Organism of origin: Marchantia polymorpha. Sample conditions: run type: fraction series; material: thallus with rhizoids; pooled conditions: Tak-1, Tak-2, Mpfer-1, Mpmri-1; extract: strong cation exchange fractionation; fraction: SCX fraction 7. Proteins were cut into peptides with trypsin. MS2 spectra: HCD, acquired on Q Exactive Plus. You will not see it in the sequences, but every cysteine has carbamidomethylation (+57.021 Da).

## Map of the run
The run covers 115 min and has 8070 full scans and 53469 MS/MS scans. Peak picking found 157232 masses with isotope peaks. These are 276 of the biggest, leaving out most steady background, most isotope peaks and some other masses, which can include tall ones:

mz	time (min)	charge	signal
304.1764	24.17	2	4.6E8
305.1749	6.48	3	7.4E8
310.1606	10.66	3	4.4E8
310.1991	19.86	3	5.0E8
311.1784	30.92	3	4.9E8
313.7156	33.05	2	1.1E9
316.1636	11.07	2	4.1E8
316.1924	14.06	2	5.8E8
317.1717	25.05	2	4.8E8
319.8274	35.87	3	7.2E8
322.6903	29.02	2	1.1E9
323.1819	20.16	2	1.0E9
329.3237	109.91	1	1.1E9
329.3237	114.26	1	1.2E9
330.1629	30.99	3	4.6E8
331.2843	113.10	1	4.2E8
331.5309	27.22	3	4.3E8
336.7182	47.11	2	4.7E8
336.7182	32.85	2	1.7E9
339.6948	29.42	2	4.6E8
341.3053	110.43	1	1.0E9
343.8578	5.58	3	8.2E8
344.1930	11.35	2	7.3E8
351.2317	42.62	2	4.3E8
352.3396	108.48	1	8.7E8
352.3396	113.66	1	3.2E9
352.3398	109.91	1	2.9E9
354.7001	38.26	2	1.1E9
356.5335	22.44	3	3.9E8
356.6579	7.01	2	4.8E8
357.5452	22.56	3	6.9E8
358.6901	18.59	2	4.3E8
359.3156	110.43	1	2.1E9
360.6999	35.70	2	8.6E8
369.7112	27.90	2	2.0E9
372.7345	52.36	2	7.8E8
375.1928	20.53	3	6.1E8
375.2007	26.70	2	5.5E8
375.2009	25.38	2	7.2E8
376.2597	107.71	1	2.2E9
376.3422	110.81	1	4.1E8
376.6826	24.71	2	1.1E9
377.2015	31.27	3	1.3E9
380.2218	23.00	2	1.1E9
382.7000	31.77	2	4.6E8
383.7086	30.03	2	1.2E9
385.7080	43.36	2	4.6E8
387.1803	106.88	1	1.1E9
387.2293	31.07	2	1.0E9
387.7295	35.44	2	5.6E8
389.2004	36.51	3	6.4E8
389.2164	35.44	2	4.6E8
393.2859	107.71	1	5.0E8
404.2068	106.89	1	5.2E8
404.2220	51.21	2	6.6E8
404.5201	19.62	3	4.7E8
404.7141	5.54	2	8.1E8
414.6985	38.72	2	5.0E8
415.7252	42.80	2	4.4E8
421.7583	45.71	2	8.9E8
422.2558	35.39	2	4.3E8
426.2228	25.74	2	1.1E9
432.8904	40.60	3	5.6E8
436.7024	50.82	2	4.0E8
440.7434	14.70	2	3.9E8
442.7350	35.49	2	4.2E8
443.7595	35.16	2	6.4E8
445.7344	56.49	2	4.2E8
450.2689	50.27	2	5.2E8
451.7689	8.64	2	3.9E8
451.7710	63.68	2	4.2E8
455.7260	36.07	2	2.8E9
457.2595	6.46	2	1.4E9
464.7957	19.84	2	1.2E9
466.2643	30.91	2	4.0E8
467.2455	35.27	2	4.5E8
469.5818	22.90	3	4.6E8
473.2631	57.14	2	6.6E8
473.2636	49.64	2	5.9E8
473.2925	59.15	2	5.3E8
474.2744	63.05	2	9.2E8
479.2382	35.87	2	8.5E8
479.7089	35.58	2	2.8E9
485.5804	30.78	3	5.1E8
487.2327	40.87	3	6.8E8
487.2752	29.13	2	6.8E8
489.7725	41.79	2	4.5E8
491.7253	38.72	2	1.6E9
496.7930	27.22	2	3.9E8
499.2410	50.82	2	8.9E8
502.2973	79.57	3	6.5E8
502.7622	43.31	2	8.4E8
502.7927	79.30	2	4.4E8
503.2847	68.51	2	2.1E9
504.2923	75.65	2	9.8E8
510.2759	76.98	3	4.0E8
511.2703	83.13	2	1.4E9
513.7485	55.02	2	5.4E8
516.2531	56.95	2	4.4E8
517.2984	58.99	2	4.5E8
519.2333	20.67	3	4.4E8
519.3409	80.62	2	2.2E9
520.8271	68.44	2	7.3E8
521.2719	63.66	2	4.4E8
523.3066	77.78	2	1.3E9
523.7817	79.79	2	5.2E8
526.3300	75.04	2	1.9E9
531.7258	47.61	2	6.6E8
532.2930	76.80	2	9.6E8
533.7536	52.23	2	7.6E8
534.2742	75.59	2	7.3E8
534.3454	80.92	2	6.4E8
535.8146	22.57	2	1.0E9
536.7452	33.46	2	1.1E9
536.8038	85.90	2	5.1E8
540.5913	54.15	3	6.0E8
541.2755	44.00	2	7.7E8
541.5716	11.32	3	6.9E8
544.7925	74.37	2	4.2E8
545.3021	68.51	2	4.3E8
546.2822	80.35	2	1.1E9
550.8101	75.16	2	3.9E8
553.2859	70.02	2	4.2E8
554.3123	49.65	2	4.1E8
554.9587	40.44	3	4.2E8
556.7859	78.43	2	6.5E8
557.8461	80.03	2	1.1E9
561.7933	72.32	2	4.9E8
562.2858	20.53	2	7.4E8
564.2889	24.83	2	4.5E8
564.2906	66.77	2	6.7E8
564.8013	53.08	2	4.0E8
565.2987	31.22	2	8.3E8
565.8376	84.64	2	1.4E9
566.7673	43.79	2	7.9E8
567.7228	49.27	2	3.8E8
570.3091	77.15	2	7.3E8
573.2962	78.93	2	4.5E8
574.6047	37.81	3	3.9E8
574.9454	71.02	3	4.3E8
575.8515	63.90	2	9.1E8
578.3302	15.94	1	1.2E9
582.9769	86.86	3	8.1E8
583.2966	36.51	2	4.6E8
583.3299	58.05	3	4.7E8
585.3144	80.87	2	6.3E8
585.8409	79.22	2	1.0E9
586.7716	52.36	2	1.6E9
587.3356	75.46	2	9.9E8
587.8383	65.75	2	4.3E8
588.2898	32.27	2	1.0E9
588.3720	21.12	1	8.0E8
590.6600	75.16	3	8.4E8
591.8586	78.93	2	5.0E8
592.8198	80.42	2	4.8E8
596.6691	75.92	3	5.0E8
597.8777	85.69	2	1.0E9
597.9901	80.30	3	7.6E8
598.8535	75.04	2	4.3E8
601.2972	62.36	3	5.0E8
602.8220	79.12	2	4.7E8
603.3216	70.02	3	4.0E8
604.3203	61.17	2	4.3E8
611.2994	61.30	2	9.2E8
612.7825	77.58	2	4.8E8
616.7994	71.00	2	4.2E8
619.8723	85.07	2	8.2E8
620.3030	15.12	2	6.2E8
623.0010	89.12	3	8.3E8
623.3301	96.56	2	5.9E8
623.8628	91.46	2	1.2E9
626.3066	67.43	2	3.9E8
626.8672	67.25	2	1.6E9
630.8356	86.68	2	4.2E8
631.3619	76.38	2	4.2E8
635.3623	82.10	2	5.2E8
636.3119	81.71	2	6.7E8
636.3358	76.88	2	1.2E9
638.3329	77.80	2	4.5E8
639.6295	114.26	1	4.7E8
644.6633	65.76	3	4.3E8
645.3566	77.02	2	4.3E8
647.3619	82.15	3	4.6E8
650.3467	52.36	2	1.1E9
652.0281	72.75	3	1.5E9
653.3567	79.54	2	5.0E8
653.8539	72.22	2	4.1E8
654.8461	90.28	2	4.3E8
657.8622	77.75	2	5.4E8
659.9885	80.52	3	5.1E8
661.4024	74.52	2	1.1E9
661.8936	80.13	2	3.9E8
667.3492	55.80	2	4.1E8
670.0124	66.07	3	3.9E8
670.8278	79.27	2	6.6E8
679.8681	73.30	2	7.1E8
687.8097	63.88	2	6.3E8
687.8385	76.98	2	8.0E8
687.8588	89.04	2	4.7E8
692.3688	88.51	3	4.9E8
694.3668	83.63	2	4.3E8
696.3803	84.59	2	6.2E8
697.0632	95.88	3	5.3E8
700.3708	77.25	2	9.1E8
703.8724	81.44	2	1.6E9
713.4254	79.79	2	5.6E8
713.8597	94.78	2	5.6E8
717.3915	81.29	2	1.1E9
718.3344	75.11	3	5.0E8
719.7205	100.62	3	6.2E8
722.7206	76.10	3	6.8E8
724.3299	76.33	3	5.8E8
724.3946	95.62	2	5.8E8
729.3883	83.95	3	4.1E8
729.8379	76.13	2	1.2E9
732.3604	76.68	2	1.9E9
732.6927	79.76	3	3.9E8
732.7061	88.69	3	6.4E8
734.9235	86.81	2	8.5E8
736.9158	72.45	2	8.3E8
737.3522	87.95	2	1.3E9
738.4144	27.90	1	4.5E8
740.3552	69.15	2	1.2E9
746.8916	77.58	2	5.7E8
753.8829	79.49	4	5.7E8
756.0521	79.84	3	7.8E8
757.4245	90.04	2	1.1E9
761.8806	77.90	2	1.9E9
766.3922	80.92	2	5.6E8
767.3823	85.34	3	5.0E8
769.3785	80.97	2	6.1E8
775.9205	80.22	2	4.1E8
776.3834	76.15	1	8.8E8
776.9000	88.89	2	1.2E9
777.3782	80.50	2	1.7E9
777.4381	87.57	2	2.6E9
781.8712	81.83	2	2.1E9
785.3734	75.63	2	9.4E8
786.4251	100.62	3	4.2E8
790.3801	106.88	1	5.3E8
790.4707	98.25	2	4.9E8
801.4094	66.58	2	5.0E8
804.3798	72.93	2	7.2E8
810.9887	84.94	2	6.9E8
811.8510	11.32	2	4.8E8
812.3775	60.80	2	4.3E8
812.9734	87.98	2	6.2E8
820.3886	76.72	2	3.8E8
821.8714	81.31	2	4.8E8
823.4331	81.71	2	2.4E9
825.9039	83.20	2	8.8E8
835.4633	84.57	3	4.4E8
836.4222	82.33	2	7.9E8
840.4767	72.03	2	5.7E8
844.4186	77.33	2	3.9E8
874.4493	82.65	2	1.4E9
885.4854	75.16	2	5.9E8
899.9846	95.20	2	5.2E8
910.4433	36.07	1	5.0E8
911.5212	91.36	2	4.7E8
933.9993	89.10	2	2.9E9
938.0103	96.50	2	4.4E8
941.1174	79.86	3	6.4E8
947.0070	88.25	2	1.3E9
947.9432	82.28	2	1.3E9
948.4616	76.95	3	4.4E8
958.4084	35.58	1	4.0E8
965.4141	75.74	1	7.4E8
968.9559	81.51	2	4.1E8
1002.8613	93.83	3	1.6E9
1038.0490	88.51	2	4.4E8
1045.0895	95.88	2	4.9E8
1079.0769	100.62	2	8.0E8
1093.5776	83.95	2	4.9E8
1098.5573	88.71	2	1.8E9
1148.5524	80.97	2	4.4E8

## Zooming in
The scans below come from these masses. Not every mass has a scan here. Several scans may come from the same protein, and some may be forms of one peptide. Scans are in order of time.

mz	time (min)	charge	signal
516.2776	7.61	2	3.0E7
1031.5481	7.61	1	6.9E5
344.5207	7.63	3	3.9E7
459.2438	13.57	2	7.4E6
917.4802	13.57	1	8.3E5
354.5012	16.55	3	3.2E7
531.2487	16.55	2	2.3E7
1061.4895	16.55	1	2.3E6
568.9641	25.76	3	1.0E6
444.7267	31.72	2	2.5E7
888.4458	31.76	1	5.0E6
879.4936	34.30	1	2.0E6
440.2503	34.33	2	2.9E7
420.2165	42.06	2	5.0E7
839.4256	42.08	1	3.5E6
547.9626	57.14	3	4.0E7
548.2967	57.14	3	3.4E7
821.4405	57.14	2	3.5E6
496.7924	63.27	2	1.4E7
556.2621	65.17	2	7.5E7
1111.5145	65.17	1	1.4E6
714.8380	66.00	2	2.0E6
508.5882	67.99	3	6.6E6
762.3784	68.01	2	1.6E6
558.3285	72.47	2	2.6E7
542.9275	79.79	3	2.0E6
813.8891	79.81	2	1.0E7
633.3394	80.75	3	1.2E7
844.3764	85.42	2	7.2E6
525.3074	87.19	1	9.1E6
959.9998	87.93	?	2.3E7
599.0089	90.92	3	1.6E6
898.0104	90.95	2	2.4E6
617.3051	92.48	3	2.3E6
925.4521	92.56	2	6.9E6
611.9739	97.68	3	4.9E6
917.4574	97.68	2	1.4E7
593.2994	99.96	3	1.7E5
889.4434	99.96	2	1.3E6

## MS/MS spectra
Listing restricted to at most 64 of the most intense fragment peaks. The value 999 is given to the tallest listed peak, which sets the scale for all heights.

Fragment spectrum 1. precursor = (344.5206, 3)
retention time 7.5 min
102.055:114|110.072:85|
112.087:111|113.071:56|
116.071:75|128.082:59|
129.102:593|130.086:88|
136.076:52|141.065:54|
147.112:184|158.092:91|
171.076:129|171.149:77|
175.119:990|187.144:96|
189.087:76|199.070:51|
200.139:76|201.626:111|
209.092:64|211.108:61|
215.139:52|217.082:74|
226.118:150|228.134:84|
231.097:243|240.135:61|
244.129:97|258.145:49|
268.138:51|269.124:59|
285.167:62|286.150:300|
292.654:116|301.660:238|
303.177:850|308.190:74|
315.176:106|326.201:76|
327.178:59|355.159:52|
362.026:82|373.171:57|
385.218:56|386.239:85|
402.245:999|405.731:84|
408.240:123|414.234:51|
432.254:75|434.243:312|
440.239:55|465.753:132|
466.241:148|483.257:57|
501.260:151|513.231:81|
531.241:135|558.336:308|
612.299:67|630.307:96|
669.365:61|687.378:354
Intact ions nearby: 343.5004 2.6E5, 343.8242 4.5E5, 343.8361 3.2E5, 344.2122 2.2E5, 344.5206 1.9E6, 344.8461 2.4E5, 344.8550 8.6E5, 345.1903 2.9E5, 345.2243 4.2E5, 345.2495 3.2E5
Ranking:
  TDKEGVVQR | 99%
Protein: glutamate synthase (NADH) (Mp_1g25420, A0AAF6AU64)
Peak identities: 102.055 imm E | 112.087 imm R-NH3 | 158.092 y1-NH3 | 175.119 y1 | 189.087 a2 | 199.070 b2-H2O | 200.139 int(VQ-CO) | 201.626 y3++ | 217.082 b2 | 228.134 int(VQ) | 240.135 int(KE-H2O) | 244.129 int(DK) | 258.145 int(KE) | 285.167 y2-H2O | 286.150 y2-NH3 | 303.177 y2 | 355.159 int(DKE-H2O) | 373.171 int(DKE) | 385.218 y3-NH3 | 402.245 y3 | 408.240 y7++ | 414.234 int(KEGV) | 465.753 y8++ | 513.231 b5-H2O | 531.241 b5 | 558.336 y5 | 612.299 b6-H2O | 630.307 b6 | 669.365 y6-H2O | 687.378 y6

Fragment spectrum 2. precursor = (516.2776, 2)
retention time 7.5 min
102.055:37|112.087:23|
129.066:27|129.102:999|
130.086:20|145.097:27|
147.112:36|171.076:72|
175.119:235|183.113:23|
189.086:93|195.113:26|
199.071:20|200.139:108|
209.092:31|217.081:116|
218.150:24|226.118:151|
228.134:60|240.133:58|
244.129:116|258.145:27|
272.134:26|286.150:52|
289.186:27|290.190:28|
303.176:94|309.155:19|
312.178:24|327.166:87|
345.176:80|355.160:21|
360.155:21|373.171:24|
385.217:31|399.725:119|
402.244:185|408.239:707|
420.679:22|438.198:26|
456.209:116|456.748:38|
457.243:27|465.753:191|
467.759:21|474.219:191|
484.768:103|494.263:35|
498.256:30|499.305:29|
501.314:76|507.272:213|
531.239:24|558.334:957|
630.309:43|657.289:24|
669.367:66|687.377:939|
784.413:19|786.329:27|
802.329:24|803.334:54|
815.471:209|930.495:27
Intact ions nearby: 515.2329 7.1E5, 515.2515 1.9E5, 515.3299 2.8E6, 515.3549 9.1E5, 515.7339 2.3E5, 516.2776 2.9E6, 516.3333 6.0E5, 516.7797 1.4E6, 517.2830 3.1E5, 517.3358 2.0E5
Same neutral mass as scan 1, in a different charge state and at about the same time. The peaks in common include that scan's b6, y1, y2, y3, y5, y6, y7++ and y8++.
Ranking:
  TDKEGVVQR | 99%
Protein: glutamate synthase (NADH) (Mp_1g25420, A0AAF6AU64)
Peak identities: 102.055 imm E | 112.087 imm R-NH3 | 175.119 y1 | 189.086 a2 | 199.071 b2-H2O | 200.139 int(VQ-CO) | 217.081 b2 | 228.134 int(VQ) | 240.133 int(KE-H2O) | 244.129 int(DK) | 258.145 int(KE) | 286.150 y2-NH3 | 303.176 y2 | 327.166 b3-H2O | 345.176 b3 | 355.160 int(DKE-H2O) | 373.171 int(DKE) | 385.217 y3-NH3 | 399.725 y7-NH3++ | 402.244 y3 | 408.239 y7++ | 456.209 b4-H2O | 456.748 y8-H2O++ | 457.243 y8-NH3++ | 465.753 y8++ | 474.219 b4 | 501.314 y4 | 507.272 parent-H2O++ | 531.239 b5 | 558.334 y5 | 630.309 b6 | 669.367 y6-H2O | 687.377 y6 | 815.471 y7 | 930.495 y8

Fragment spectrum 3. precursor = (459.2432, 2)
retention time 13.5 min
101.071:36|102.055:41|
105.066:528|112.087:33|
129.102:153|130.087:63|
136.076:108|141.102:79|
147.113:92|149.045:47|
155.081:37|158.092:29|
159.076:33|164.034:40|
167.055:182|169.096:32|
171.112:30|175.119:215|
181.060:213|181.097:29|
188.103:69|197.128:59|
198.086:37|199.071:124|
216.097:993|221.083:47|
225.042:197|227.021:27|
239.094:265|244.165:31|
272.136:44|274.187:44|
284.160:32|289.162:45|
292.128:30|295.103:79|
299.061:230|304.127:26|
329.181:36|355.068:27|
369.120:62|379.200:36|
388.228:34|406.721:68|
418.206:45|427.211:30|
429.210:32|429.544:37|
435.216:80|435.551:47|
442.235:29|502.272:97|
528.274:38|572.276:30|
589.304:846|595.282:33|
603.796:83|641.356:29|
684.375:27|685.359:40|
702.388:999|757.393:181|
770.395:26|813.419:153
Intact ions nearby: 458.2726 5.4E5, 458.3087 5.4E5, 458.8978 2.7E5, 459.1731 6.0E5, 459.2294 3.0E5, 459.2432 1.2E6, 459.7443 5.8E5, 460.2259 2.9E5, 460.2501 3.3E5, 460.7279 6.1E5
Ranking:
  SQISNNVR | 99%
Protein: GrpE protein homolog (AXG93_2772s1130, A0A176WGI7)
Peak identities: 101.071 imm Q | 112.087 imm R-NH3 | 158.092 y1-NH3 | 175.119 y1 | 188.103 a2 | 198.086 b2-H2O | 199.071 b2-NH3 | 216.097 b2 | 274.187 y2 | 329.181 b3 | 388.228 y3 | 406.721 y7-H2O++ | 429.210 int(ISNN) | 502.272 y4 | 572.276 y5-NH3 | 589.304 y5 | 684.375 y6-H2O | 685.359 y6-NH3 | 702.388 y6 | 813.419 y7-NH3

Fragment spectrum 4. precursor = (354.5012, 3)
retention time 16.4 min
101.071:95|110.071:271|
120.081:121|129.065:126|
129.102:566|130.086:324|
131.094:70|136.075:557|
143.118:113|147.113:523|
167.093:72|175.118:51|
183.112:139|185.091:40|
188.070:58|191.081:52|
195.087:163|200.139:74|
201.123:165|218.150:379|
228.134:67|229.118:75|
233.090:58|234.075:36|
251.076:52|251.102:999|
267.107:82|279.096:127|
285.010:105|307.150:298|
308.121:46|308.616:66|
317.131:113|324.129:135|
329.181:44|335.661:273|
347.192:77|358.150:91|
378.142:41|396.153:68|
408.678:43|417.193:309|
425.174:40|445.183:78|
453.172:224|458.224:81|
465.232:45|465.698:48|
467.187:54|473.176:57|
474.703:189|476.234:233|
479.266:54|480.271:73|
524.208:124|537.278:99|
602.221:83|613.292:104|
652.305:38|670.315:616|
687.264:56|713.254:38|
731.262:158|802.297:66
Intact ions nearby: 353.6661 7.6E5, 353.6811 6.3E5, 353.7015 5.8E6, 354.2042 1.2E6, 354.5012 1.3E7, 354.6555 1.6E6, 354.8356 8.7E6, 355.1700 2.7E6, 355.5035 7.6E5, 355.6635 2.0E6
Ranking:
  IDYGHEEAK | 99%
Protein: glutamate synthase (NADH) (Mp_1g25420, A0AAF6AU64)
Peak identities: 110.071 imm H | 129.102 y1-H2O | 130.086 y1-NH3 | 136.075 imm Y | 147.113 y1 | 167.093 int(GH-CO) | 195.087 int(GH) | 200.139 y2-H2O | 201.123 a2 | 218.150 y2 | 229.118 b2 | 251.102 int(DY-CO) | 267.107 int(HE) | 279.096 int(DY) | 307.150 y5++ | 324.129 int(GHE) | 329.181 y3-H2O | 335.661 y6++ | 347.192 y3 | 358.150 int(YGH) | 378.142 int(HEE-H2O) | 396.153 int(HEE) | 408.678 y7-NH3++ | 417.193 y7++ | 453.172 int(GHEE) | 458.224 y4-H2O | 465.698 y8-H2O++ | 467.187 int(HEEA) | 473.176 int(DYGH) | 474.703 y8++ | 476.234 y4 | 613.292 y5 | 652.305 y6-H2O | 670.315 y6

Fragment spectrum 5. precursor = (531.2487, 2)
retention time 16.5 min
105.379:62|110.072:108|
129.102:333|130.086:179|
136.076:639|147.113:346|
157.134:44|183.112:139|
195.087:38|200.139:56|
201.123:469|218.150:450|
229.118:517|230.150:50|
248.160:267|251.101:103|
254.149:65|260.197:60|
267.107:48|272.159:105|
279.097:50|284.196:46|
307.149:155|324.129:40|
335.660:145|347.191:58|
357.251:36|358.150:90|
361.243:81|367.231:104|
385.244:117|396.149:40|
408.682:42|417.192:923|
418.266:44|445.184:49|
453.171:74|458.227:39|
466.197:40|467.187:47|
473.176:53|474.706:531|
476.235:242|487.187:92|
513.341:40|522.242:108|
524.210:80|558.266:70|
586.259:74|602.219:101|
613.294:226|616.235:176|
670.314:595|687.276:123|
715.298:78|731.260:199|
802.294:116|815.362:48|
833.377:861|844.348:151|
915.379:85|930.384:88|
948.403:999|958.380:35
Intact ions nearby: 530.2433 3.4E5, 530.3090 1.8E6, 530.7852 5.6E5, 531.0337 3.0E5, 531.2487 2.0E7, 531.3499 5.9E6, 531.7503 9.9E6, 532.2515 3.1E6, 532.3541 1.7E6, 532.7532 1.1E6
Same neutral mass as scan 4, in a different charge state and at about the same time. Shared peaks include that scan's y3, y4, y5, y5++, y6, y6++, y7++ and y8++.
Ranking:
  IDYGHEEAK | 99%
Protein: glutamate synthase (NADH) (Mp_1g25420, A0AAF6AU64)
Peak identities: 110.072 imm H | 129.102 y1-H2O | 130.086 y1-NH3 | 136.076 imm Y | 147.113 y1 | 195.087 int(GH) | 200.139 y2-H2O | 201.123 a2 | 218.150 y2 | 229.118 b2 | 251.101 int(DY-CO) | 267.107 int(HE) | 279.097 int(DY) | 307.149 y5++ | 324.129 int(GHE) | 335.660 y6++ | 347.191 y3 | 358.150 b6++ | 396.149 int(HEE) | 408.682 y7-NH3++ | 417.192 y7++ | 453.171 int(GHEE) | 458.227 y4-H2O | 466.197 y8-NH3++ | 467.187 int(HEEA) | 473.176 int(DYGH) | 474.706 y8++ | 476.235 y4 | 522.242 parent-H2O++ | 558.266 a5 | 586.259 b5 | 613.294 y5 | 670.314 y6 | 715.298 b6 | 815.362 y7-H2O | 833.377 y7 | 844.348 b7 | 915.379 b8 | 930.384 y8-H2O | 948.403 y8

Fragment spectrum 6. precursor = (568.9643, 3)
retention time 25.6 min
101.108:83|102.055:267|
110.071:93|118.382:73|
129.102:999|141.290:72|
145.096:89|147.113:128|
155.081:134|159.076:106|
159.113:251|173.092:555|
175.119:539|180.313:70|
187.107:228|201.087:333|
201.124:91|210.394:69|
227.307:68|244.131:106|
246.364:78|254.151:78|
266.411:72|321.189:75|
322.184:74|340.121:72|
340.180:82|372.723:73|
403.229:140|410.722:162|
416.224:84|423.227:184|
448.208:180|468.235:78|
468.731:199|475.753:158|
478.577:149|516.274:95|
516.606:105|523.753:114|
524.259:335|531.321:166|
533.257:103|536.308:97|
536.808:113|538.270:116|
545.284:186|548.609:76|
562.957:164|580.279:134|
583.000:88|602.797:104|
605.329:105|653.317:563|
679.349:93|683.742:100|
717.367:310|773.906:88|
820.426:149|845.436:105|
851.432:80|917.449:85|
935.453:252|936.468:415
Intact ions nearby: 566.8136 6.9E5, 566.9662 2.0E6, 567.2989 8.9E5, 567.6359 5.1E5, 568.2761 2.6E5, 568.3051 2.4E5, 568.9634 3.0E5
Ranking:
  ASIKTETEGEQKIDR | 99%
Protein: GrpE protein homolog (AXG93_2772s1130, A0A176WGI7)
Peak identities: 101.108 imm K | 102.055 imm E | 159.076 b2 | 175.119 y1 | 254.151 b3-H2O | 321.189 y5-H2O++ | 403.229 y3 | 423.227 y7++ | 478.577 y12+++ | 516.274 y13+++ | 516.606 y13+++ isotope | 523.753 b10++ | 531.321 y4 | 538.270 y9++ | 545.284 y14+++ | 562.957 parent-H2O+++ | 602.797 y10++ | 653.317 y11++ | 717.367 y12++ | 773.906 y13++ | 845.436 y7 | 917.449 b9

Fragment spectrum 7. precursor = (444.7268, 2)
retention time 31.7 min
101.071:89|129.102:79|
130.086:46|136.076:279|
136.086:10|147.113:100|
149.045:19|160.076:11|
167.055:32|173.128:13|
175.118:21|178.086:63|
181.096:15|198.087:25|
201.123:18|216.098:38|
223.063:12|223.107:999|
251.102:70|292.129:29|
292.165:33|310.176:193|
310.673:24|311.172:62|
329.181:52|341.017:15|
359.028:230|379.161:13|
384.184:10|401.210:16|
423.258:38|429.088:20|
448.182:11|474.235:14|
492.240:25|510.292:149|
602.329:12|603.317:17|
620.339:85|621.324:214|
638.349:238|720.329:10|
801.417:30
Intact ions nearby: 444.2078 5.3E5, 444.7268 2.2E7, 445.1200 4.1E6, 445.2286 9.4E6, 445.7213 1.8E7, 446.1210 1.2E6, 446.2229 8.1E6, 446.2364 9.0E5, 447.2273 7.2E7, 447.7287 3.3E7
Ranking:
  SYQSIYK | 99%
Protein: GrpE protein homolog (AXG93_2772s1130, A0A176WGI7)
Peak identities: 101.071 imm Q | 129.102 y1-H2O | 130.086 y1-NH3 | 136.076 imm Y | 147.113 y1 | 173.128 int(SI-CO) | 198.087 int(QS-H2O) | 201.123 int(SI) | 216.098 int(QS) | 223.107 a2 | 251.102 b2 | 292.129 int(YQ) | 292.165 y2-H2O | 310.176 y2 | 310.673 y5-H2O++ | 311.172 int(QSI-H2O) | 329.181 int(QSI) | 379.161 b3 | 401.210 y6++ | 423.258 y3 | 448.182 b4-H2O | 510.292 y4 | 620.339 y5-H2O | 621.324 y5-NH3 | 638.349 y5 | 801.417 y6

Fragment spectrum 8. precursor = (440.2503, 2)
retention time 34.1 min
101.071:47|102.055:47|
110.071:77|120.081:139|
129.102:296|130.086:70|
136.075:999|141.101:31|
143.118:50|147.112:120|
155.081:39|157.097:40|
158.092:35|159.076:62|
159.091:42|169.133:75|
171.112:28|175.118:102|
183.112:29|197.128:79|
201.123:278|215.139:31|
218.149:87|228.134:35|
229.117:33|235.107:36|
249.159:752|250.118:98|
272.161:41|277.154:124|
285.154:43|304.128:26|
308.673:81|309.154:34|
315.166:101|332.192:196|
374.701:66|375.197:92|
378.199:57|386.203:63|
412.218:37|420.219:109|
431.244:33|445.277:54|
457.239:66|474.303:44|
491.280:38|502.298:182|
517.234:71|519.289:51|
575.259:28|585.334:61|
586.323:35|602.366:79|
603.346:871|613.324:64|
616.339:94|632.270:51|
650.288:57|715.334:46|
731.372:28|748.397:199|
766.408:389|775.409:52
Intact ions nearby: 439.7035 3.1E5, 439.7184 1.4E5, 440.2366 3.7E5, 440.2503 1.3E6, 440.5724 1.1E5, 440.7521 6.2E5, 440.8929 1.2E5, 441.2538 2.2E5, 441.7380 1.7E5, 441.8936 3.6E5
Ranking:
  IYTGLNAK | 99%
Protein: Long-chain-fatty-acid--CoA ligase (Mp_7g01380, A0AAF6BV11)
Peak identities: 129.102 y1-H2O | 130.086 y1-NH3 | 136.075 imm Y | 143.118 int(GL-CO) | 147.112 y1 | 159.076 int(TG) | 171.112 int(GL) | 201.123 y2-NH3 | 218.149 y2 | 228.134 int(LN) | 249.159 a2 | 272.161 int(TGL) | 277.154 b2 | 285.154 int(GLN) | 315.166 y3-NH3 | 332.192 y3 | 374.701 y7-H2O++ | 375.197 y7-NH3++ | 378.199 b3 | 386.203 int(TGLN) | 431.244 parent-H2O++ | 445.277 y4 | 502.298 y5 | 585.334 y6-H2O | 586.323 y6-NH3 | 603.346 y6 | 748.397 y7-H2O | 766.408 y7

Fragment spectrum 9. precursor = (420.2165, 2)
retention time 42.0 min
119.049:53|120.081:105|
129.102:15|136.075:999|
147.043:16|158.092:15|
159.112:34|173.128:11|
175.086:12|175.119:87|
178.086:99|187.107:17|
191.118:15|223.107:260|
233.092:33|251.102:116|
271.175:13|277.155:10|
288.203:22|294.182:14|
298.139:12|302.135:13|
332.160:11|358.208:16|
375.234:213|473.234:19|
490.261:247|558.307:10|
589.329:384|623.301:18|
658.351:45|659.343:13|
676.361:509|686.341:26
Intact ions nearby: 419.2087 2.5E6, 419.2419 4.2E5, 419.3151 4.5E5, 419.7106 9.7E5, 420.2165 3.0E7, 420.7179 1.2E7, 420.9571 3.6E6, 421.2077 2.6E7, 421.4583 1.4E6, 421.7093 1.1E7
Ranking:
  YSVDSLR | 99%
Protein: glutamate synthase (NADH) (Mp_1g25420, A0AAF6AU64)
Peak identities: 136.075 imm Y | 158.092 y1-NH3 | 159.112 int(SV-CO) | 175.119 y1 | 187.107 int(SV) | 223.107 a2 | 233.092 b2-H2O | 251.102 b2 | 271.175 y2-NH3 | 288.203 y2 | 302.135 int(SVD) | 332.160 b3-H2O | 358.208 y3-NH3 | 375.234 y3 | 473.234 y4-NH3 | 490.261 y4 | 589.329 y5 | 658.351 y6-H2O | 676.361 y6

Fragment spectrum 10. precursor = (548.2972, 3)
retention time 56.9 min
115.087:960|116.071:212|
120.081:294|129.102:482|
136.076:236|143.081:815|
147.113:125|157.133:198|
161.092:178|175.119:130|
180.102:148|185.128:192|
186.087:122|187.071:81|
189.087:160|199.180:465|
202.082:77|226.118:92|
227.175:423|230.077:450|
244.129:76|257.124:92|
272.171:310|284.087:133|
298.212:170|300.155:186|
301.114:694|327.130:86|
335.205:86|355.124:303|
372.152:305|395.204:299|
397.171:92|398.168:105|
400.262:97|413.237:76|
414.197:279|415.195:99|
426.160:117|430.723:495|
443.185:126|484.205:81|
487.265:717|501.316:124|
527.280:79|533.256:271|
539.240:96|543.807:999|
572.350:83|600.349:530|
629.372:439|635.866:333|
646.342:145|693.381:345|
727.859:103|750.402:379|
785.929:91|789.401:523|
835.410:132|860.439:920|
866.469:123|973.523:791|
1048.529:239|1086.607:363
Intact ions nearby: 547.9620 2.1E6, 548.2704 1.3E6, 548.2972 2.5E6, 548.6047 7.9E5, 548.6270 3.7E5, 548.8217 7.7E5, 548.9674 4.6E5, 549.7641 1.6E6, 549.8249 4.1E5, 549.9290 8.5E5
Ranking:
  AANDAIILACGATKPR via the M+1 peak | 99%
Protein: glutamate synthase (NADH) (Mp_1g25420, A0AAF6AU64)
Peak identities: 115.087 a2 | 143.081 b2 | 157.133 int(AI-CO) | 175.119 y1 | 185.128 int(AI) | 186.087 int(AN) | 187.071 int(DA) | 199.180 int(II-CO) | 202.082 int(ND-CO) | 227.175 int(II) | 230.077 int(ND) | 257.124 b3 | 272.171 y2 | 298.212 int(AII) | 300.155 int(DAI) | 301.114 int(AND) | 355.124 b4-NH3 | 372.152 b4 | 395.204 y7++ | 400.262 y3 | 413.237 int(DAII) | 414.197 int(NDAI) | 415.195 a5 | 426.160 b5-NH3 | 430.723 y8++ | 443.185 b5 | 487.265 y9++ | 501.316 y4 | 539.240 b6-NH3 | 543.807 y10++ | 572.350 y5 | 600.349 y11++ | 629.372 y6 | 635.866 y12++ | 693.381 y13++ | 750.402 y14++ | 789.401 y7 | 860.439 y8 | 973.523 y9 | 1086.607 y10

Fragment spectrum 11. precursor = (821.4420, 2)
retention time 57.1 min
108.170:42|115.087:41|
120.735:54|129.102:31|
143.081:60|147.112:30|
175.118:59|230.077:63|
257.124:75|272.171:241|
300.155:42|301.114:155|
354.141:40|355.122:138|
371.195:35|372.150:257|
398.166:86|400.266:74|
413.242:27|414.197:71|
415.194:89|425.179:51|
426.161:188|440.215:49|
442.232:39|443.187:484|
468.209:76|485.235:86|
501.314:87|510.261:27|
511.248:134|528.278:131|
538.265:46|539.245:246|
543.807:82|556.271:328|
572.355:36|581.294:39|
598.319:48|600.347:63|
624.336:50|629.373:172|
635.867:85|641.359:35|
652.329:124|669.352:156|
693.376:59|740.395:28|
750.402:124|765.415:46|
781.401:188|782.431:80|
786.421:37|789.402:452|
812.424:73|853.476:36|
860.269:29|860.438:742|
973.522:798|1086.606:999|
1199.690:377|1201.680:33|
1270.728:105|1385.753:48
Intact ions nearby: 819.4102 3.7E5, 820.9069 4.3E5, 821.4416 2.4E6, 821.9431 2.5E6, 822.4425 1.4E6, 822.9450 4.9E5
Ranking:
  AANDAIILACGATKPR | 99%
Protein: glutamate synthase (NADH) (Mp_1g25420, A0AAF6AU64)
Peak identities: 115.087 a2 | 143.081 b2 | 175.118 y1 | 230.077 int(ND) | 257.124 b3 | 272.171 y2 | 300.155 int(DAI) | 301.114 int(AND) | 354.141 b4-H2O | 355.122 b4-NH3 | 372.150 b4 | 400.266 y3 | 413.242 int(DAII) | 414.197 int(NDAI) | 415.194 a5 | 425.179 b5-H2O | 426.161 b5-NH3 | 443.187 b5 | 501.314 y4 | 528.278 a6 | 538.265 b6-H2O | 539.245 b6-NH3 | 543.807 y10++ | 556.271 b6 | 572.355 y5 | 600.347 y11++ | 629.373 y6 | 635.867 y12++ | 641.359 a7 | 652.329 b7-NH3 | 669.352 b7 | 693.376 y13++ | 750.402 y14++ | 765.415 b8-NH3 | 789.402 y7 | 853.476 b9 | 860.438 y8 | 973.522 y9 | 1086.606 y10 | 1199.690 y11 | 1270.728 y12 | 1385.753 y13

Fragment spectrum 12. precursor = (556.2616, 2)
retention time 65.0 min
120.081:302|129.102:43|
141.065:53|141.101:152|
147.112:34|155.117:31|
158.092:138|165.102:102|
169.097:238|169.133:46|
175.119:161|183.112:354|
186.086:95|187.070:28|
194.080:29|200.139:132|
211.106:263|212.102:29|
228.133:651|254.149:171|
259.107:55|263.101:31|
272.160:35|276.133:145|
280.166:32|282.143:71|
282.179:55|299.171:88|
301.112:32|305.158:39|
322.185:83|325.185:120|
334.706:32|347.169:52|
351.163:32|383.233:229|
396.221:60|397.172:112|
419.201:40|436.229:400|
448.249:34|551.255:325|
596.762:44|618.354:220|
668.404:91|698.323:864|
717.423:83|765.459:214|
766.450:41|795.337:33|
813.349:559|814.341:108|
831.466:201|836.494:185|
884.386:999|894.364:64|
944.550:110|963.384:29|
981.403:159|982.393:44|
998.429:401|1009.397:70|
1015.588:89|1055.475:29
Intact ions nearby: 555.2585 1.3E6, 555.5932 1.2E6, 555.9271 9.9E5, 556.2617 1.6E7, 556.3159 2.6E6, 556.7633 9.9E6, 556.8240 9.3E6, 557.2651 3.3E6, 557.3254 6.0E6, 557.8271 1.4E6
Ranking:
  LNADFDNFR | 99%
Protein: GrpE protein homolog (AXG93_2772s1130, A0A176WGI7)
Peak identities: 120.081 imm F | 158.092 y1-NH3 | 175.119 y1 | 186.086 int(NA) | 187.070 int(AD) | 200.139 a2 | 211.106 b2-NH3 | 228.133 b2 | 263.101 int(DF) | 276.133 y4++ | 282.143 b3-NH3 | 299.171 b3 | 301.112 int(NAD) | 305.158 y2-NH3 | 322.185 y2 | 397.172 b4-NH3 | 419.201 y3-NH3 | 436.229 y3 | 551.255 y4 | 698.323 y5 | 795.337 y6-H2O | 813.349 y6 | 884.386 y7 | 981.403 y8-NH3 | 998.429 y8

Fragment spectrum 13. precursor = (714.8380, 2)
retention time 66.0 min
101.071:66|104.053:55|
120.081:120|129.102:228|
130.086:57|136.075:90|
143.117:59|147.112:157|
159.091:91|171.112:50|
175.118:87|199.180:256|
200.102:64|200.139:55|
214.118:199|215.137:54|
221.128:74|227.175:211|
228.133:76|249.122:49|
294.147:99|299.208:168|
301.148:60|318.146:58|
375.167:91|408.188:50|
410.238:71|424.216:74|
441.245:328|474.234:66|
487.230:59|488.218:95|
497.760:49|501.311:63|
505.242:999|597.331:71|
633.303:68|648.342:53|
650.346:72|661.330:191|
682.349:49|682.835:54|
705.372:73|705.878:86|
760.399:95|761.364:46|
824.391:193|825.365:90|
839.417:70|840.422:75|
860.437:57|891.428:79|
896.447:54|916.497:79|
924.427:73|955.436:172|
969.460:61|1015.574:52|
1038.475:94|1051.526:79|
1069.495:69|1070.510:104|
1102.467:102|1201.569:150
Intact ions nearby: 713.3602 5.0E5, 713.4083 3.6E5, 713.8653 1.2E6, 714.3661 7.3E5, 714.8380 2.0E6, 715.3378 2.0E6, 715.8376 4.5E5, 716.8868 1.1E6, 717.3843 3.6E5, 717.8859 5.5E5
Ranking:
  VGGLM[+15.9949]MYGVPNM[+15.9949]K | 99%
Protein: glutamate synthase (NADH) (Mp_1g25420, A0AAF6AU64)
Peak identities: 104.053 imm M | 129.102 a2 | 130.086 y1-NH3 | 136.075 imm Y | 143.117 int(GL-CO) | 147.112 y1 | 171.112 int(GL) | 214.118 b3 | 228.133 int(GGL) | 294.147 y2 | 318.146 int(GLM[+15.9949]) | 375.167 int(GGLM[+15.9949]) | 408.188 y3 | 410.238 b5-CH4SO | 441.245 y4-CH4SO | 474.234 b5 | 487.230 y4-H2O | 488.218 y4-NH3 | 505.242 y4 | 597.331 y6-CH4SO | 661.330 y6 | 682.835 parent-CH4SO++ | 760.399 y7-CH4SO | 761.364 b8-CH4SO | 824.391 y7 | 825.365 b8 | 924.427 b9 | 955.436 y8 | 1038.475 y9-CH4SO | 1102.467 y9

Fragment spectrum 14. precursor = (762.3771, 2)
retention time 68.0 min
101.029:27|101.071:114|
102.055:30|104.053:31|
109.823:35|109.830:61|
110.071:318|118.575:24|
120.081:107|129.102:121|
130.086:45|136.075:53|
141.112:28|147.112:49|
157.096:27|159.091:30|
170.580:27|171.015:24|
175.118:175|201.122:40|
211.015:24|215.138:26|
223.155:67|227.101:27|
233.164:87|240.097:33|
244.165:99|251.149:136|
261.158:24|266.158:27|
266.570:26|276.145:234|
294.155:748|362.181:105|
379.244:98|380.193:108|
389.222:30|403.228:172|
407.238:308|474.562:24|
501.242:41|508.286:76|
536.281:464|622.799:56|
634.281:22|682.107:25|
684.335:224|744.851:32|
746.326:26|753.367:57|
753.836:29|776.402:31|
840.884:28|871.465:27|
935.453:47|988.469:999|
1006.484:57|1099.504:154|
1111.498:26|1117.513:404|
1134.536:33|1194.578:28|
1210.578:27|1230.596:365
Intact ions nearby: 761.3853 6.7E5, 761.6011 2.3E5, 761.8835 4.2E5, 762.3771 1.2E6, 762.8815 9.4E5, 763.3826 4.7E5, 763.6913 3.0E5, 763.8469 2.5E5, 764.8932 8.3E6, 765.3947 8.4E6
Ranking:
  GVHLEPEPFDVER | 99%
Protein: Long-chain-fatty-acid--CoA ligase (Mp_7g01380, A0AAF6BV11)
Peak identities: 102.055 imm E | 110.071 imm H | 120.081 imm F | 129.102 a2 | 157.096 b2 | 175.118 y1 | 223.155 int(HL-CO) | 227.101 int(EP) | 251.149 int(HL) | 266.158 a3 | 276.145 b3-H2O | 294.155 b3 | 362.181 int(HLE-H2O) | 379.244 a4 | 380.193 int(HLE) | 403.228 y3 | 407.238 b4 | 508.286 a5 | 536.281 b5 | 684.335 y11++ | 753.367 parent-H2O++ | 988.469 y8 | 1099.504 y9-H2O | 1117.513 y9 | 1230.596 y10

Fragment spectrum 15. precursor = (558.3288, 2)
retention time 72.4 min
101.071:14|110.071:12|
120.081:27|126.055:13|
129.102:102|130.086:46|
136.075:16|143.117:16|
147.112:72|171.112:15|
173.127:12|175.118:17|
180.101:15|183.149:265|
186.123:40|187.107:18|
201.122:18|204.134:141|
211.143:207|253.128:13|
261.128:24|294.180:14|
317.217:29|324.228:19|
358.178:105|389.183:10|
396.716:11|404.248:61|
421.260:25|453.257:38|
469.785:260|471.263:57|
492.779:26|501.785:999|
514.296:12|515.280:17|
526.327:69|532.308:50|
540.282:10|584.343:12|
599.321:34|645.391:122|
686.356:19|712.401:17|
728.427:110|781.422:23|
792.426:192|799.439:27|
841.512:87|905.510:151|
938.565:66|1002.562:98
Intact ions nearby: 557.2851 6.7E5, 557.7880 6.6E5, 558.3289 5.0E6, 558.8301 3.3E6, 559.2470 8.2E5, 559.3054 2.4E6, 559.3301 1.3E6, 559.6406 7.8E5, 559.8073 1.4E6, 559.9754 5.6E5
Ranking:
  IPLM[+15.9949]IQSLGK | 99%
Protein: Long-chain-fatty-acid--CoA ligase (Mp_7g01380, A0AAF6BV11)
Peak identities: 101.071 imm Q | 129.102 y1-H2O | 130.086 y1-NH3 | 143.117 int(LG-CO) | 147.112 y1 | 171.112 int(LG) | 173.127 int(SL-CO) | 183.149 a2 | 186.123 y2-H2O | 187.107 y2-NH3 | 201.122 int(SL) | 204.134 y2 | 211.143 b2 | 261.128 int(LM[+15.9949]) | 317.217 y3 | 324.228 b3 | 358.178 int(PLM[+15.9949]) | 389.183 int(M[+15.9949]IQ) | 396.716 y7++ | 404.248 y4 | 421.260 y8-CH4SO++ | 453.257 y8++ | 469.785 y9-CH4SO++ | 471.263 b4 | 492.779 y9-H2O++ | 501.785 y9++ | 514.296 y5-H2O | 515.280 y5-NH3 | 526.327 parent-CH4SO++ | 532.308 y5 | 584.343 b5 | 599.321 int(PLM[+15.9949]IQ) | 645.391 y6 | 686.356 int(PLM[+15.9949]IQS) | 712.401 b6 | 728.427 y7-CH4SO | 781.422 b7-H2O | 792.426 y7 | 799.439 b7 | 841.512 y8-CH4SO | 905.510 y8 | 938.565 y9-CH4SO | 1002.562 y9

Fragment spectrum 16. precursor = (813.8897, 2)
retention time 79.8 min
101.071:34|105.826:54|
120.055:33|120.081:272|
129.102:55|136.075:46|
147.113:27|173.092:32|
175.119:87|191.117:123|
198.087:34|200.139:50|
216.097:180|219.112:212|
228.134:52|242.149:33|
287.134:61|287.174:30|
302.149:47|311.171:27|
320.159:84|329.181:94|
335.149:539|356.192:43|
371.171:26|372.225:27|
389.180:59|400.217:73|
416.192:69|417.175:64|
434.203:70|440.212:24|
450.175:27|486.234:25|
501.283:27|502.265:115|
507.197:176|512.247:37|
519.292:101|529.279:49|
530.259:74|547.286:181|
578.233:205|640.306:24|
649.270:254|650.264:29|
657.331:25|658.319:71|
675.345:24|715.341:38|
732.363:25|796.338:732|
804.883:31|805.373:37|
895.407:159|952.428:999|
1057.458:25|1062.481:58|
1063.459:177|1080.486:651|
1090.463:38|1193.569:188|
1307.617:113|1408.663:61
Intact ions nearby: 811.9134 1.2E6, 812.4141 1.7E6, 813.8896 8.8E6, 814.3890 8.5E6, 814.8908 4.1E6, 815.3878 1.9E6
Ranking:
  FATNLQGVFAAGDCR | 99%
Protein: glutamate synthase (NADH) (Mp_1g25420, A0AAF6AU64)
Peak identities: 101.071 imm Q | 120.081 imm F | 173.092 int(AT) | 175.119 y1 | 191.117 a2 | 198.087 int(TN-H2O) | 200.139 int(NL-CO) | 216.097 int(TN) | 219.112 b2 | 228.134 int(NL) | 242.149 int(LQ) | 287.134 int(ATN) | 302.149 b3-H2O | 311.171 int(TNL-H2O) | 320.159 b3 | 329.181 int(TNL) | 335.149 y2 | 356.192 int(NLQ) | 400.217 int(ATNL) | 416.192 b4-H2O | 417.175 b4-NH3 | 434.203 b4 | 450.175 y3 | 507.197 y4 | 519.292 a5 | 529.279 b5-H2O | 530.259 b5-NH3 | 547.286 b5 | 578.233 y5 | 649.270 y6 | 657.331 b6-H2O | 658.319 b6-NH3 | 675.345 b6 | 715.341 b7-NH3 | 732.363 b7 | 796.338 y7 | 804.883 parent-H2O++ | 805.373 parent-NH3++ | 895.407 y8 | 952.428 y9 | 1062.481 y10-H2O | 1063.459 y10-NH3 | 1080.486 y10 | 1193.569 y11 | 1307.617 y12 | 1408.663 y13

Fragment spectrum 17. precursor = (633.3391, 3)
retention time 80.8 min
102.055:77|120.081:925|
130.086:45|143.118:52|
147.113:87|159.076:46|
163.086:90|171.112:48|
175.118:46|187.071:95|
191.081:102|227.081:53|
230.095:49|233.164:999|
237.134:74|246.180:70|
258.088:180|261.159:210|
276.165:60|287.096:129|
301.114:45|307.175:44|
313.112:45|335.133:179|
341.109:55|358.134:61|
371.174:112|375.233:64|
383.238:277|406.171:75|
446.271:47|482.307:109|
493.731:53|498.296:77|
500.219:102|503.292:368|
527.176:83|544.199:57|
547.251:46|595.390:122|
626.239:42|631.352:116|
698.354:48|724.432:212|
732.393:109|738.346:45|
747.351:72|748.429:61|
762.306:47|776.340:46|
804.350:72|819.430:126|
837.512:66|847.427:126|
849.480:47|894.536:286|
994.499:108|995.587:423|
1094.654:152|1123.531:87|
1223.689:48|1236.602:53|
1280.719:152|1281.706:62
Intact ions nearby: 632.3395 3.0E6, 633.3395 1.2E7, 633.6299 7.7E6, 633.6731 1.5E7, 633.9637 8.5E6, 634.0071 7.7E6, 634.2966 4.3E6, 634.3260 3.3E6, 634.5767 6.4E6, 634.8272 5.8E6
Ranking:
  FIGNDAGEVTGLELVHVK | 99%
Protein: glutamate synthase (NADH) (Mp_1g25420, A0AAF6AU64)
Peak identities: 102.055 imm E | 120.081 imm F | 130.086 y1-NH3 | 143.118 int(IG-CO) | 147.113 y1 | 159.076 int(TG) | 171.112 int(IG) | 187.071 int(DA) | 233.164 a2 | 237.134 int(VH) | 246.180 y2 | 261.159 b2 | 287.096 int(GND) | 301.114 int(NDA) | 358.134 int(GNDA) | 383.238 y3 | 482.307 y4 | 498.296 y9++ | 547.251 b5 | 595.390 y5 | 724.432 y6 | 804.350 b8 | 819.430 y16++ | 837.512 y7 | 894.536 y8 | 995.587 y9 | 1094.654 y10 | 1223.689 y11 | 1280.719 y12

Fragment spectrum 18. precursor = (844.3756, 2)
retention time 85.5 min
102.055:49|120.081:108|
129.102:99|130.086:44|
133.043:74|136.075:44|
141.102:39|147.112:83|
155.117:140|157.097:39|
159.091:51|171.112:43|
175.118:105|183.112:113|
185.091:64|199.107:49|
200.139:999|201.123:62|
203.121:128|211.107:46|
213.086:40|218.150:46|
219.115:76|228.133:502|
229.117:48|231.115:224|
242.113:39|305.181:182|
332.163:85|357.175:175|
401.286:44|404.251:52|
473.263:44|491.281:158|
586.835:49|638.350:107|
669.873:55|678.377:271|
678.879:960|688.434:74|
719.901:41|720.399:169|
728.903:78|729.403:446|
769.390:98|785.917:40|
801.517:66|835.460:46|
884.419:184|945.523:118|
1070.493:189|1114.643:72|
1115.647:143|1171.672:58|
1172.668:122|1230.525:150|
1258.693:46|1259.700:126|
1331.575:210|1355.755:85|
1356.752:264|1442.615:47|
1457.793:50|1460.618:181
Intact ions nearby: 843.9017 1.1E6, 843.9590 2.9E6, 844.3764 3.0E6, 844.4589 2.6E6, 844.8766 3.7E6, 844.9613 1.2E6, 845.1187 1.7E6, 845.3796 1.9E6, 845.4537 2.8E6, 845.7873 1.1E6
Ranking:
  NIETCWDMFSVSAK | 99%
Protein: Long-chain-fatty-acid--CoA ligase (Mp_7g01380, A0AAF6BV11)
Peak identities: 102.055 imm E | 120.081 imm F | 129.102 y1-H2O | 130.086 y1-NH3 | 133.043 imm C(cam) | 147.112 y1 | 159.091 imm W | 200.139 a2 | 201.123 y2-NH3 | 211.107 b2-NH3 | 218.150 y2 | 228.133 b2 | 305.181 y3 | 357.175 b3 | 404.251 y4 | 491.281 y5 | 638.350 y6 | 769.390 y7 | 884.419 y8 | 1070.493 y9 | 1230.525 y10 | 1331.575 y11 | 1442.615 y12-H2O | 1460.618 y12

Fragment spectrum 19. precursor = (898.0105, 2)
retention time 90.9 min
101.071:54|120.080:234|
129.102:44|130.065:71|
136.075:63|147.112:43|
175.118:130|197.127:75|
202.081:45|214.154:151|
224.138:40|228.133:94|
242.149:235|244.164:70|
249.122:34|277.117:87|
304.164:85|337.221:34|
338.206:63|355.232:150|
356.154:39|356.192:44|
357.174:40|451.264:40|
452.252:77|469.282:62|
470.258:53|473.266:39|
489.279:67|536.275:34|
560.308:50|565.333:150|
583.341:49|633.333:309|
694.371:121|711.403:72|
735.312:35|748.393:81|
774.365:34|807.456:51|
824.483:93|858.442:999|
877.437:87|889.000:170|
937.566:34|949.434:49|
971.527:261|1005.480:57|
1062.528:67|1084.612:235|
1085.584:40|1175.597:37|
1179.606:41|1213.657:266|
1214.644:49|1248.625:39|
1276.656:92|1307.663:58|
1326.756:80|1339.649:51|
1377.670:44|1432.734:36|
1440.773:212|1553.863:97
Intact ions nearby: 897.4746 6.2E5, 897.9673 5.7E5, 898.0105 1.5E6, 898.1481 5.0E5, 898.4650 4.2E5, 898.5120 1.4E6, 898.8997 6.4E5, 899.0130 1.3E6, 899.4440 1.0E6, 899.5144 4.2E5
Ranking:
  QLINLELLPQPPYTR | 99%
Protein: glutamate synthase (NADH) (Mp_1g25420, A0AAF6AU64)
Peak identities: 101.071 a1 | 136.075 imm Y | 175.118 y1 | 214.154 a2 | 224.138 b2-H2O | 228.133 int(IN) | 242.149 b2 | 337.221 b3-H2O | 338.206 b3-NH3 | 355.232 b3 | 357.174 int(NLE) | 451.264 b4-H2O | 452.252 b4-NH3 | 470.258 int(INLE) | 536.275 y4 | 565.333 b5-NH3 | 633.333 y5 | 694.371 b6-NH3 | 711.403 b6 | 807.456 b7-NH3 | 824.483 b7 | 858.442 y7 | 889.000 parent-H2O++ | 937.566 b8 | 971.527 y8 | 1084.612 y9 | 1213.657 y10 | 1440.773 y12 | 1553.863 y13

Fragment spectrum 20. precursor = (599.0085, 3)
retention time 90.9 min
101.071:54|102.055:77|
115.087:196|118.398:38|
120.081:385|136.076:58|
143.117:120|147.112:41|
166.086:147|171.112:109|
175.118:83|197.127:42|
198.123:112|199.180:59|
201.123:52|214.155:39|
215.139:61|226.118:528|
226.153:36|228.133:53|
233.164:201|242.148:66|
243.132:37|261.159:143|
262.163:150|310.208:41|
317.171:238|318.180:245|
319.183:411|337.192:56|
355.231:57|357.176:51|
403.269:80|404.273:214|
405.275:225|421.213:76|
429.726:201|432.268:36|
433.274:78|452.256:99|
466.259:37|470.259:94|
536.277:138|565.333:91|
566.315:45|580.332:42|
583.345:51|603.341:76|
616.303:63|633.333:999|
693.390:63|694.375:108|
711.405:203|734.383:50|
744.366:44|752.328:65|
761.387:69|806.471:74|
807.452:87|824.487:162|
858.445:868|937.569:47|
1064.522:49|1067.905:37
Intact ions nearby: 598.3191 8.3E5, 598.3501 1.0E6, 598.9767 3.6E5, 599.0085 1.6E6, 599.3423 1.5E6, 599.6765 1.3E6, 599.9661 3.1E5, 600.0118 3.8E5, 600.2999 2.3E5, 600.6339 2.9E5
The same neutral mass as scan 19, at another charge and at about the same time. Recurring here: scan 19's b3, b6, b7, b8, y1, y4, y5 and y7.
Ranking:
  QLINLELLPQPPYTR | 99%
Protein: glutamate synthase (NADH) (Mp_1g25420, A0AAF6AU64)
Peak identities: 101.071 a1 | 102.055 imm E | 136.076 imm Y | 175.118 y1 | 198.123 int(PQ-CO) | 214.155 a2 | 215.139 int(LE-CO) | 226.118 int(PQ) | 228.133 int(IN) | 242.148 b2 | 243.132 int(LE) | 317.171 y5++ | 355.231 b3 | 357.176 int(NLE) | 429.726 y7++ | 470.259 int(INLE) | 536.277 y4 | 565.333 b5-NH3 | 616.303 y5-NH3 | 633.333 y5 | 693.390 b6-H2O | 694.375 b6-NH3 | 711.405 b6 | 744.366 y6-NH3 | 761.387 y6 | 806.471 b7-H2O | 807.452 b7-NH3 | 824.487 b7 | 858.445 y7 | 937.569 b8

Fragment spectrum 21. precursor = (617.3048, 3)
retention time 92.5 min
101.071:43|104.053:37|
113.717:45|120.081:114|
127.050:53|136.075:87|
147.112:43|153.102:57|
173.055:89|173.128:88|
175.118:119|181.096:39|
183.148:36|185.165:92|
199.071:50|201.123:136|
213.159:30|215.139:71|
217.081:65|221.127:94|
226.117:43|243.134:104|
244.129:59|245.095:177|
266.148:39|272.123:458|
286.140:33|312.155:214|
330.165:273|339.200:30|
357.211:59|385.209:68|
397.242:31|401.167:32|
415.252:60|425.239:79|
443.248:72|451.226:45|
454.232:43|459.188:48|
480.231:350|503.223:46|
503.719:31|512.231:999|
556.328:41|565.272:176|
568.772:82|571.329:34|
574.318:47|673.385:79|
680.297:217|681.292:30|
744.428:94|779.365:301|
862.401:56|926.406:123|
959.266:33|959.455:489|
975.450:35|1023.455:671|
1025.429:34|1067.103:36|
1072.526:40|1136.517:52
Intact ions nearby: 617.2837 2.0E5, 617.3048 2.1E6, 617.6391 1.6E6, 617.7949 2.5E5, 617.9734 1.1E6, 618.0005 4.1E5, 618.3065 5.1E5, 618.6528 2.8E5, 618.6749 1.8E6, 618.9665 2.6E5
Ranking:
  GDVIESLLPM[+15.9949]VDNFER | 99%
Protein: GrpE protein homolog (AXG93_2772s1130, A0A176WGI7)
Peak identities: 104.053 imm M | 120.081 imm F | 173.055 b2 | 173.128 int(SL-CO) | 175.118 y1 | 185.165 int(VI-CO) | 199.071 int(ES-H2O) | 201.123 int(SL) | 213.159 int(VI) | 215.139 int(IE-CO) | 217.081 int(ES) | 226.117 y3++ | 243.134 int(IE) | 244.129 a3 | 245.095 int(PM[+15.9949]) | 272.123 b3 | 312.155 int(IES-H2O) | 330.165 int(IES) | 357.211 a4 | 385.209 b4 | 443.248 int(IESL) | 451.226 y3 | 459.188 int(PM[+15.9949]VD) | 480.231 y8-CH4SO++ | 503.223 y8-H2O++ | 503.719 y8-NH3++ | 512.231 y8++ | 565.272 y4 | 568.772 y9++ | 680.297 y5 | 779.365 y6 | 862.401 y7-CH4SO | 926.406 y7 | 959.455 y8-CH4SO | 1023.455 y8

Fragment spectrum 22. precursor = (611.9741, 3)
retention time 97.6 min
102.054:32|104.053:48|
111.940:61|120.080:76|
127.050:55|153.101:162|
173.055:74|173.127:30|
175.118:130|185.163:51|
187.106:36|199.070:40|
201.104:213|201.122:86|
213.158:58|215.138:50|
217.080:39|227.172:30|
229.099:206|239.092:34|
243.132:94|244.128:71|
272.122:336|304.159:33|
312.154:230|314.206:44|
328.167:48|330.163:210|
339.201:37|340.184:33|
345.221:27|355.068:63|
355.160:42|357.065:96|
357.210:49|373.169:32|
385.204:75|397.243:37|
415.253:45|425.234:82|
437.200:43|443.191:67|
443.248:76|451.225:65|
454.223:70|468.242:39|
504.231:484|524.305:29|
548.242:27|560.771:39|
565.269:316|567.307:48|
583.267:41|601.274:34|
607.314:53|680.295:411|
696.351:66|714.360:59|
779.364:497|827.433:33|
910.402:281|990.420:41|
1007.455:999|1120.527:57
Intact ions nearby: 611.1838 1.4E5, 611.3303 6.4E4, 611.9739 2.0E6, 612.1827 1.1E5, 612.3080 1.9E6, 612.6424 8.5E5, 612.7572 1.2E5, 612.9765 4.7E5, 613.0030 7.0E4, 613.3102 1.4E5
Relative to scan 21, the neutral mass is about 15.99 Da lighter. The peaks in common include that scan's b2, b3, b4, y1, y3, y4, y5 and y6. Shifted by that mass, divided by the ion's charge: that scan's y7 to 910.402, y8 to 1007.455, y8++ to 504.231, y9++ to 560.771.
Ranking:
  GDVIESLLPMVDNFER | 99%
Protein: GrpE protein homolog (AXG93_2772s1130, A0A176WGI7)
Peak identities: 102.054 imm E | 104.053 imm M | 120.080 imm F | 173.055 b2 | 173.127 int(SL-CO) | 175.118 y1 | 185.163 int(VI-CO) | 199.070 int(ES-H2O) | 201.104 int(PM-CO) | 201.122 int(SL) | 213.158 int(VI) | 215.138 int(IE-CO) | 217.080 int(ES) | 227.172 int(LL) | 229.099 int(PM) | 243.132 int(IE) | 244.128 a3 | 272.122 b3 | 304.159 y2 | 312.154 int(IES-H2O) | 314.206 int(SLL) | 328.167 int(PMV) | 330.163 int(IES) | 357.210 a4 | 385.204 b4 | 443.191 int(PMVD) | 443.248 int(IESL) | 451.225 y3 | 504.231 y8++ | 548.242 y4-NH3 | 560.771 y9++ | 565.269 y4 | 583.267 b6-H2O | 601.274 b6 | 680.295 y5 | 696.351 b7-H2O | 714.360 b7 | 779.364 y6 | 910.402 y7 | 990.420 y8-NH3 | 1007.455 y8 | 1120.527 y9

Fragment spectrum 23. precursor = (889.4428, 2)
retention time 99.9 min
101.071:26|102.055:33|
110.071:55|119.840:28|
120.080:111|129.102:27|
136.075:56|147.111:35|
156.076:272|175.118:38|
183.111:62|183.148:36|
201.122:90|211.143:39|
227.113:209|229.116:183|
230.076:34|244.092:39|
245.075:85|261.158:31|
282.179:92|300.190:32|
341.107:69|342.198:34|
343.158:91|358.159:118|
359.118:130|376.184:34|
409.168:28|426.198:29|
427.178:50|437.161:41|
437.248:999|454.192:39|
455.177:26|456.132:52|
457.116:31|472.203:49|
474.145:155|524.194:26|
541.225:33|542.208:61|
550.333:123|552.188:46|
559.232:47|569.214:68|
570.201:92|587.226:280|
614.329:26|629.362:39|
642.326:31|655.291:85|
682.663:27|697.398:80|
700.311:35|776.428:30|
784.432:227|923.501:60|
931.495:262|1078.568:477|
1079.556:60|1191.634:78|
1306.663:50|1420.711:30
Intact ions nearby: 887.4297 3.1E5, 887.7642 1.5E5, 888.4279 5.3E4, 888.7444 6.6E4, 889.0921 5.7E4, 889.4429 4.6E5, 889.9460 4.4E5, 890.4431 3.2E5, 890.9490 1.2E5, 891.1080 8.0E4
Ranking:
  LDENDIFFSFLPLAH | 99%
Protein: Long-chain-fatty-acid--CoA ligase (Mp_7g01380, A0AAF6BV11)
Peak identities: 102.055 imm E | 110.071 imm H | 120.080 imm F | 156.076 y1 | 183.148 int(LP-CO) | 201.122 a2 | 211.143 int(LP) | 227.113 y2 | 229.116 b2 | 230.076 int(ND) | 244.092 int(EN) | 245.075 int(DE) | 261.158 int(IF) | 282.179 int(PLA) | 341.107 int(DEN-H2O) | 343.158 int(NDI) | 358.159 b3 | 359.118 int(DEN) | 376.184 int(DIF) | 437.248 y4 | 454.192 b4-H2O | 455.177 b4-NH3 | 472.203 b4 | 474.145 int(DEND) | 550.333 y5 | 559.232 a5 | 569.214 b5-H2O | 570.201 b5-NH3 | 587.226 b5 | 697.398 y6 | 700.311 b6 | 784.432 y7 | 931.495 y8 | 1078.568 y9 | 1191.634 y10 | 1306.663 y11 | 1420.711 y12

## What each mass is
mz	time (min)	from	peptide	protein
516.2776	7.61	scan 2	TDKEGVVQR	glutamate synthase (NADH) (A0AAF6AU64)
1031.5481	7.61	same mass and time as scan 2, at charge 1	TDKEGVVQR	glutamate synthase (NADH) (A0AAF6AU64)
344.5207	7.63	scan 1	TDKEGVVQR	glutamate synthase (NADH) (A0AAF6AU64)
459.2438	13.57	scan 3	SQISNNVR	GrpE protein homolog (A0A176WGI7)
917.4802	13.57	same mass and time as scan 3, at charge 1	SQISNNVR	GrpE protein homolog (A0A176WGI7)
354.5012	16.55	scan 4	IDYGHEEAK	glutamate synthase (NADH) (A0AAF6AU64)
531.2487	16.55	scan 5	IDYGHEEAK	glutamate synthase (NADH) (A0AAF6AU64)
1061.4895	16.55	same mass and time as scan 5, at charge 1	IDYGHEEAK	glutamate synthase (NADH) (A0AAF6AU64)
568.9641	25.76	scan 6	ASIKTETEGEQKIDR	GrpE protein homolog (A0A176WGI7)
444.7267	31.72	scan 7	SYQSIYK	GrpE protein homolog (A0A176WGI7)
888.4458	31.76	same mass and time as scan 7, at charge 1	SYQSIYK	GrpE protein homolog (A0A176WGI7)
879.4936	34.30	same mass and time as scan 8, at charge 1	IYTGLNAK	Long-chain-fatty-acid--CoA ligase (A0AAF6BV11)
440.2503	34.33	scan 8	IYTGLNAK	Long-chain-fatty-acid--CoA ligase (A0AAF6BV11)
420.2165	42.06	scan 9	YSVDSLR	glutamate synthase (NADH) (A0AAF6AU64)
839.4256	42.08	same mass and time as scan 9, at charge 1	YSVDSLR	glutamate synthase (NADH) (A0AAF6AU64)
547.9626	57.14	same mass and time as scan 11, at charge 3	AANDAIILACGATKPR	glutamate synthase (NADH) (A0AAF6AU64)
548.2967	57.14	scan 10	AANDAIILACGATKPR via the M+1 peak	glutamate synthase (NADH) (A0AAF6AU64)
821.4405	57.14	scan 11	AANDAIILACGATKPR	glutamate synthase (NADH) (A0AAF6AU64)
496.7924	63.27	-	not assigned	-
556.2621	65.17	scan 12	LNADFDNFR	GrpE protein homolog (A0A176WGI7)
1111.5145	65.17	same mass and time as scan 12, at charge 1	LNADFDNFR	GrpE protein homolog (A0A176WGI7)
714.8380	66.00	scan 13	VGGLM[+15.9949]MYGVPNM[+15.9949]K	glutamate synthase (NADH) (A0AAF6AU64)
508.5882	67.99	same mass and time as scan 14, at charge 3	GVHLEPEPFDVER	Long-chain-fatty-acid--CoA ligase (A0AAF6BV11)
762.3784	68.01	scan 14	GVHLEPEPFDVER	Long-chain-fatty-acid--CoA ligase (A0AAF6BV11)
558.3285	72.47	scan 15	IPLM[+15.9949]IQSLGK	Long-chain-fatty-acid--CoA ligase (A0AAF6BV11)
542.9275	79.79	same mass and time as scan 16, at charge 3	FATNLQGVFAAGDCR	glutamate synthase (NADH) (A0AAF6AU64)
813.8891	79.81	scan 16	FATNLQGVFAAGDCR	glutamate synthase (NADH) (A0AAF6AU64)
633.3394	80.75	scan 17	FIGNDAGEVTGLELVHVK	glutamate synthase (NADH) (A0AAF6AU64)
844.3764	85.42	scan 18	NIETCWDMFSVSAK	Long-chain-fatty-acid--CoA ligase (A0AAF6BV11)
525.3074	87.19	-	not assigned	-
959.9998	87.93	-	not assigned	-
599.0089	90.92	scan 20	QLINLELLPQPPYTR	glutamate synthase (NADH) (A0AAF6AU64)
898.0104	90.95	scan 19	QLINLELLPQPPYTR	glutamate synthase (NADH) (A0AAF6AU64)
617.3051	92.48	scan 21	GDVIESLLPM[+15.9949]VDNFER	GrpE protein homolog (A0A176WGI7)
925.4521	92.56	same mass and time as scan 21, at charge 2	GDVIESLLPM[+15.9949]VDNFER	GrpE protein homolog (A0A176WGI7)
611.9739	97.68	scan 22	GDVIESLLPMVDNFER	GrpE protein homolog (A0A176WGI7)
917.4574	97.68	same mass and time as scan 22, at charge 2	GDVIESLLPMVDNFER	GrpE protein homolog (A0A176WGI7)
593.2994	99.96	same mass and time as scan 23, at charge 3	LDENDIFFSFLPLAH	Long-chain-fatty-acid--CoA ligase (A0AAF6BV11)
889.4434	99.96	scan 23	LDENDIFFSFLPLAH	Long-chain-fatty-acid--CoA ligase (A0AAF6BV11)

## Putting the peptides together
- Scans 1, 2, 4, 5, 9, 10, 11, 13, 16, 17, 19 and 20: 8 peptides of glutamate synthase (NADH) (Mp_1g25420, A0AAF6AU64). These scans cover residues 1923-1944, 1968-1990, 2057-2071, 2086-2094, 2111-2128 and 2188-2202 of its 2331 residues.
- Scans 3, 6, 7, 12, 21 and 22: 5 peptides of GrpE protein homolog (AXG93_2772s1130, A0A176WGI7). These scans cover residues 153-161, 169-192 and 195-216 of its 308 residues.
- Scans 8, 14, 15, 18 and 23: 5 peptides of Long-chain-fatty-acid--CoA ligase (Mp_7g01380, A0AAF6BV11). These scans cover residues 43-56, 163-172, 267-281, 330-337 and 623-635 of its 666 residues.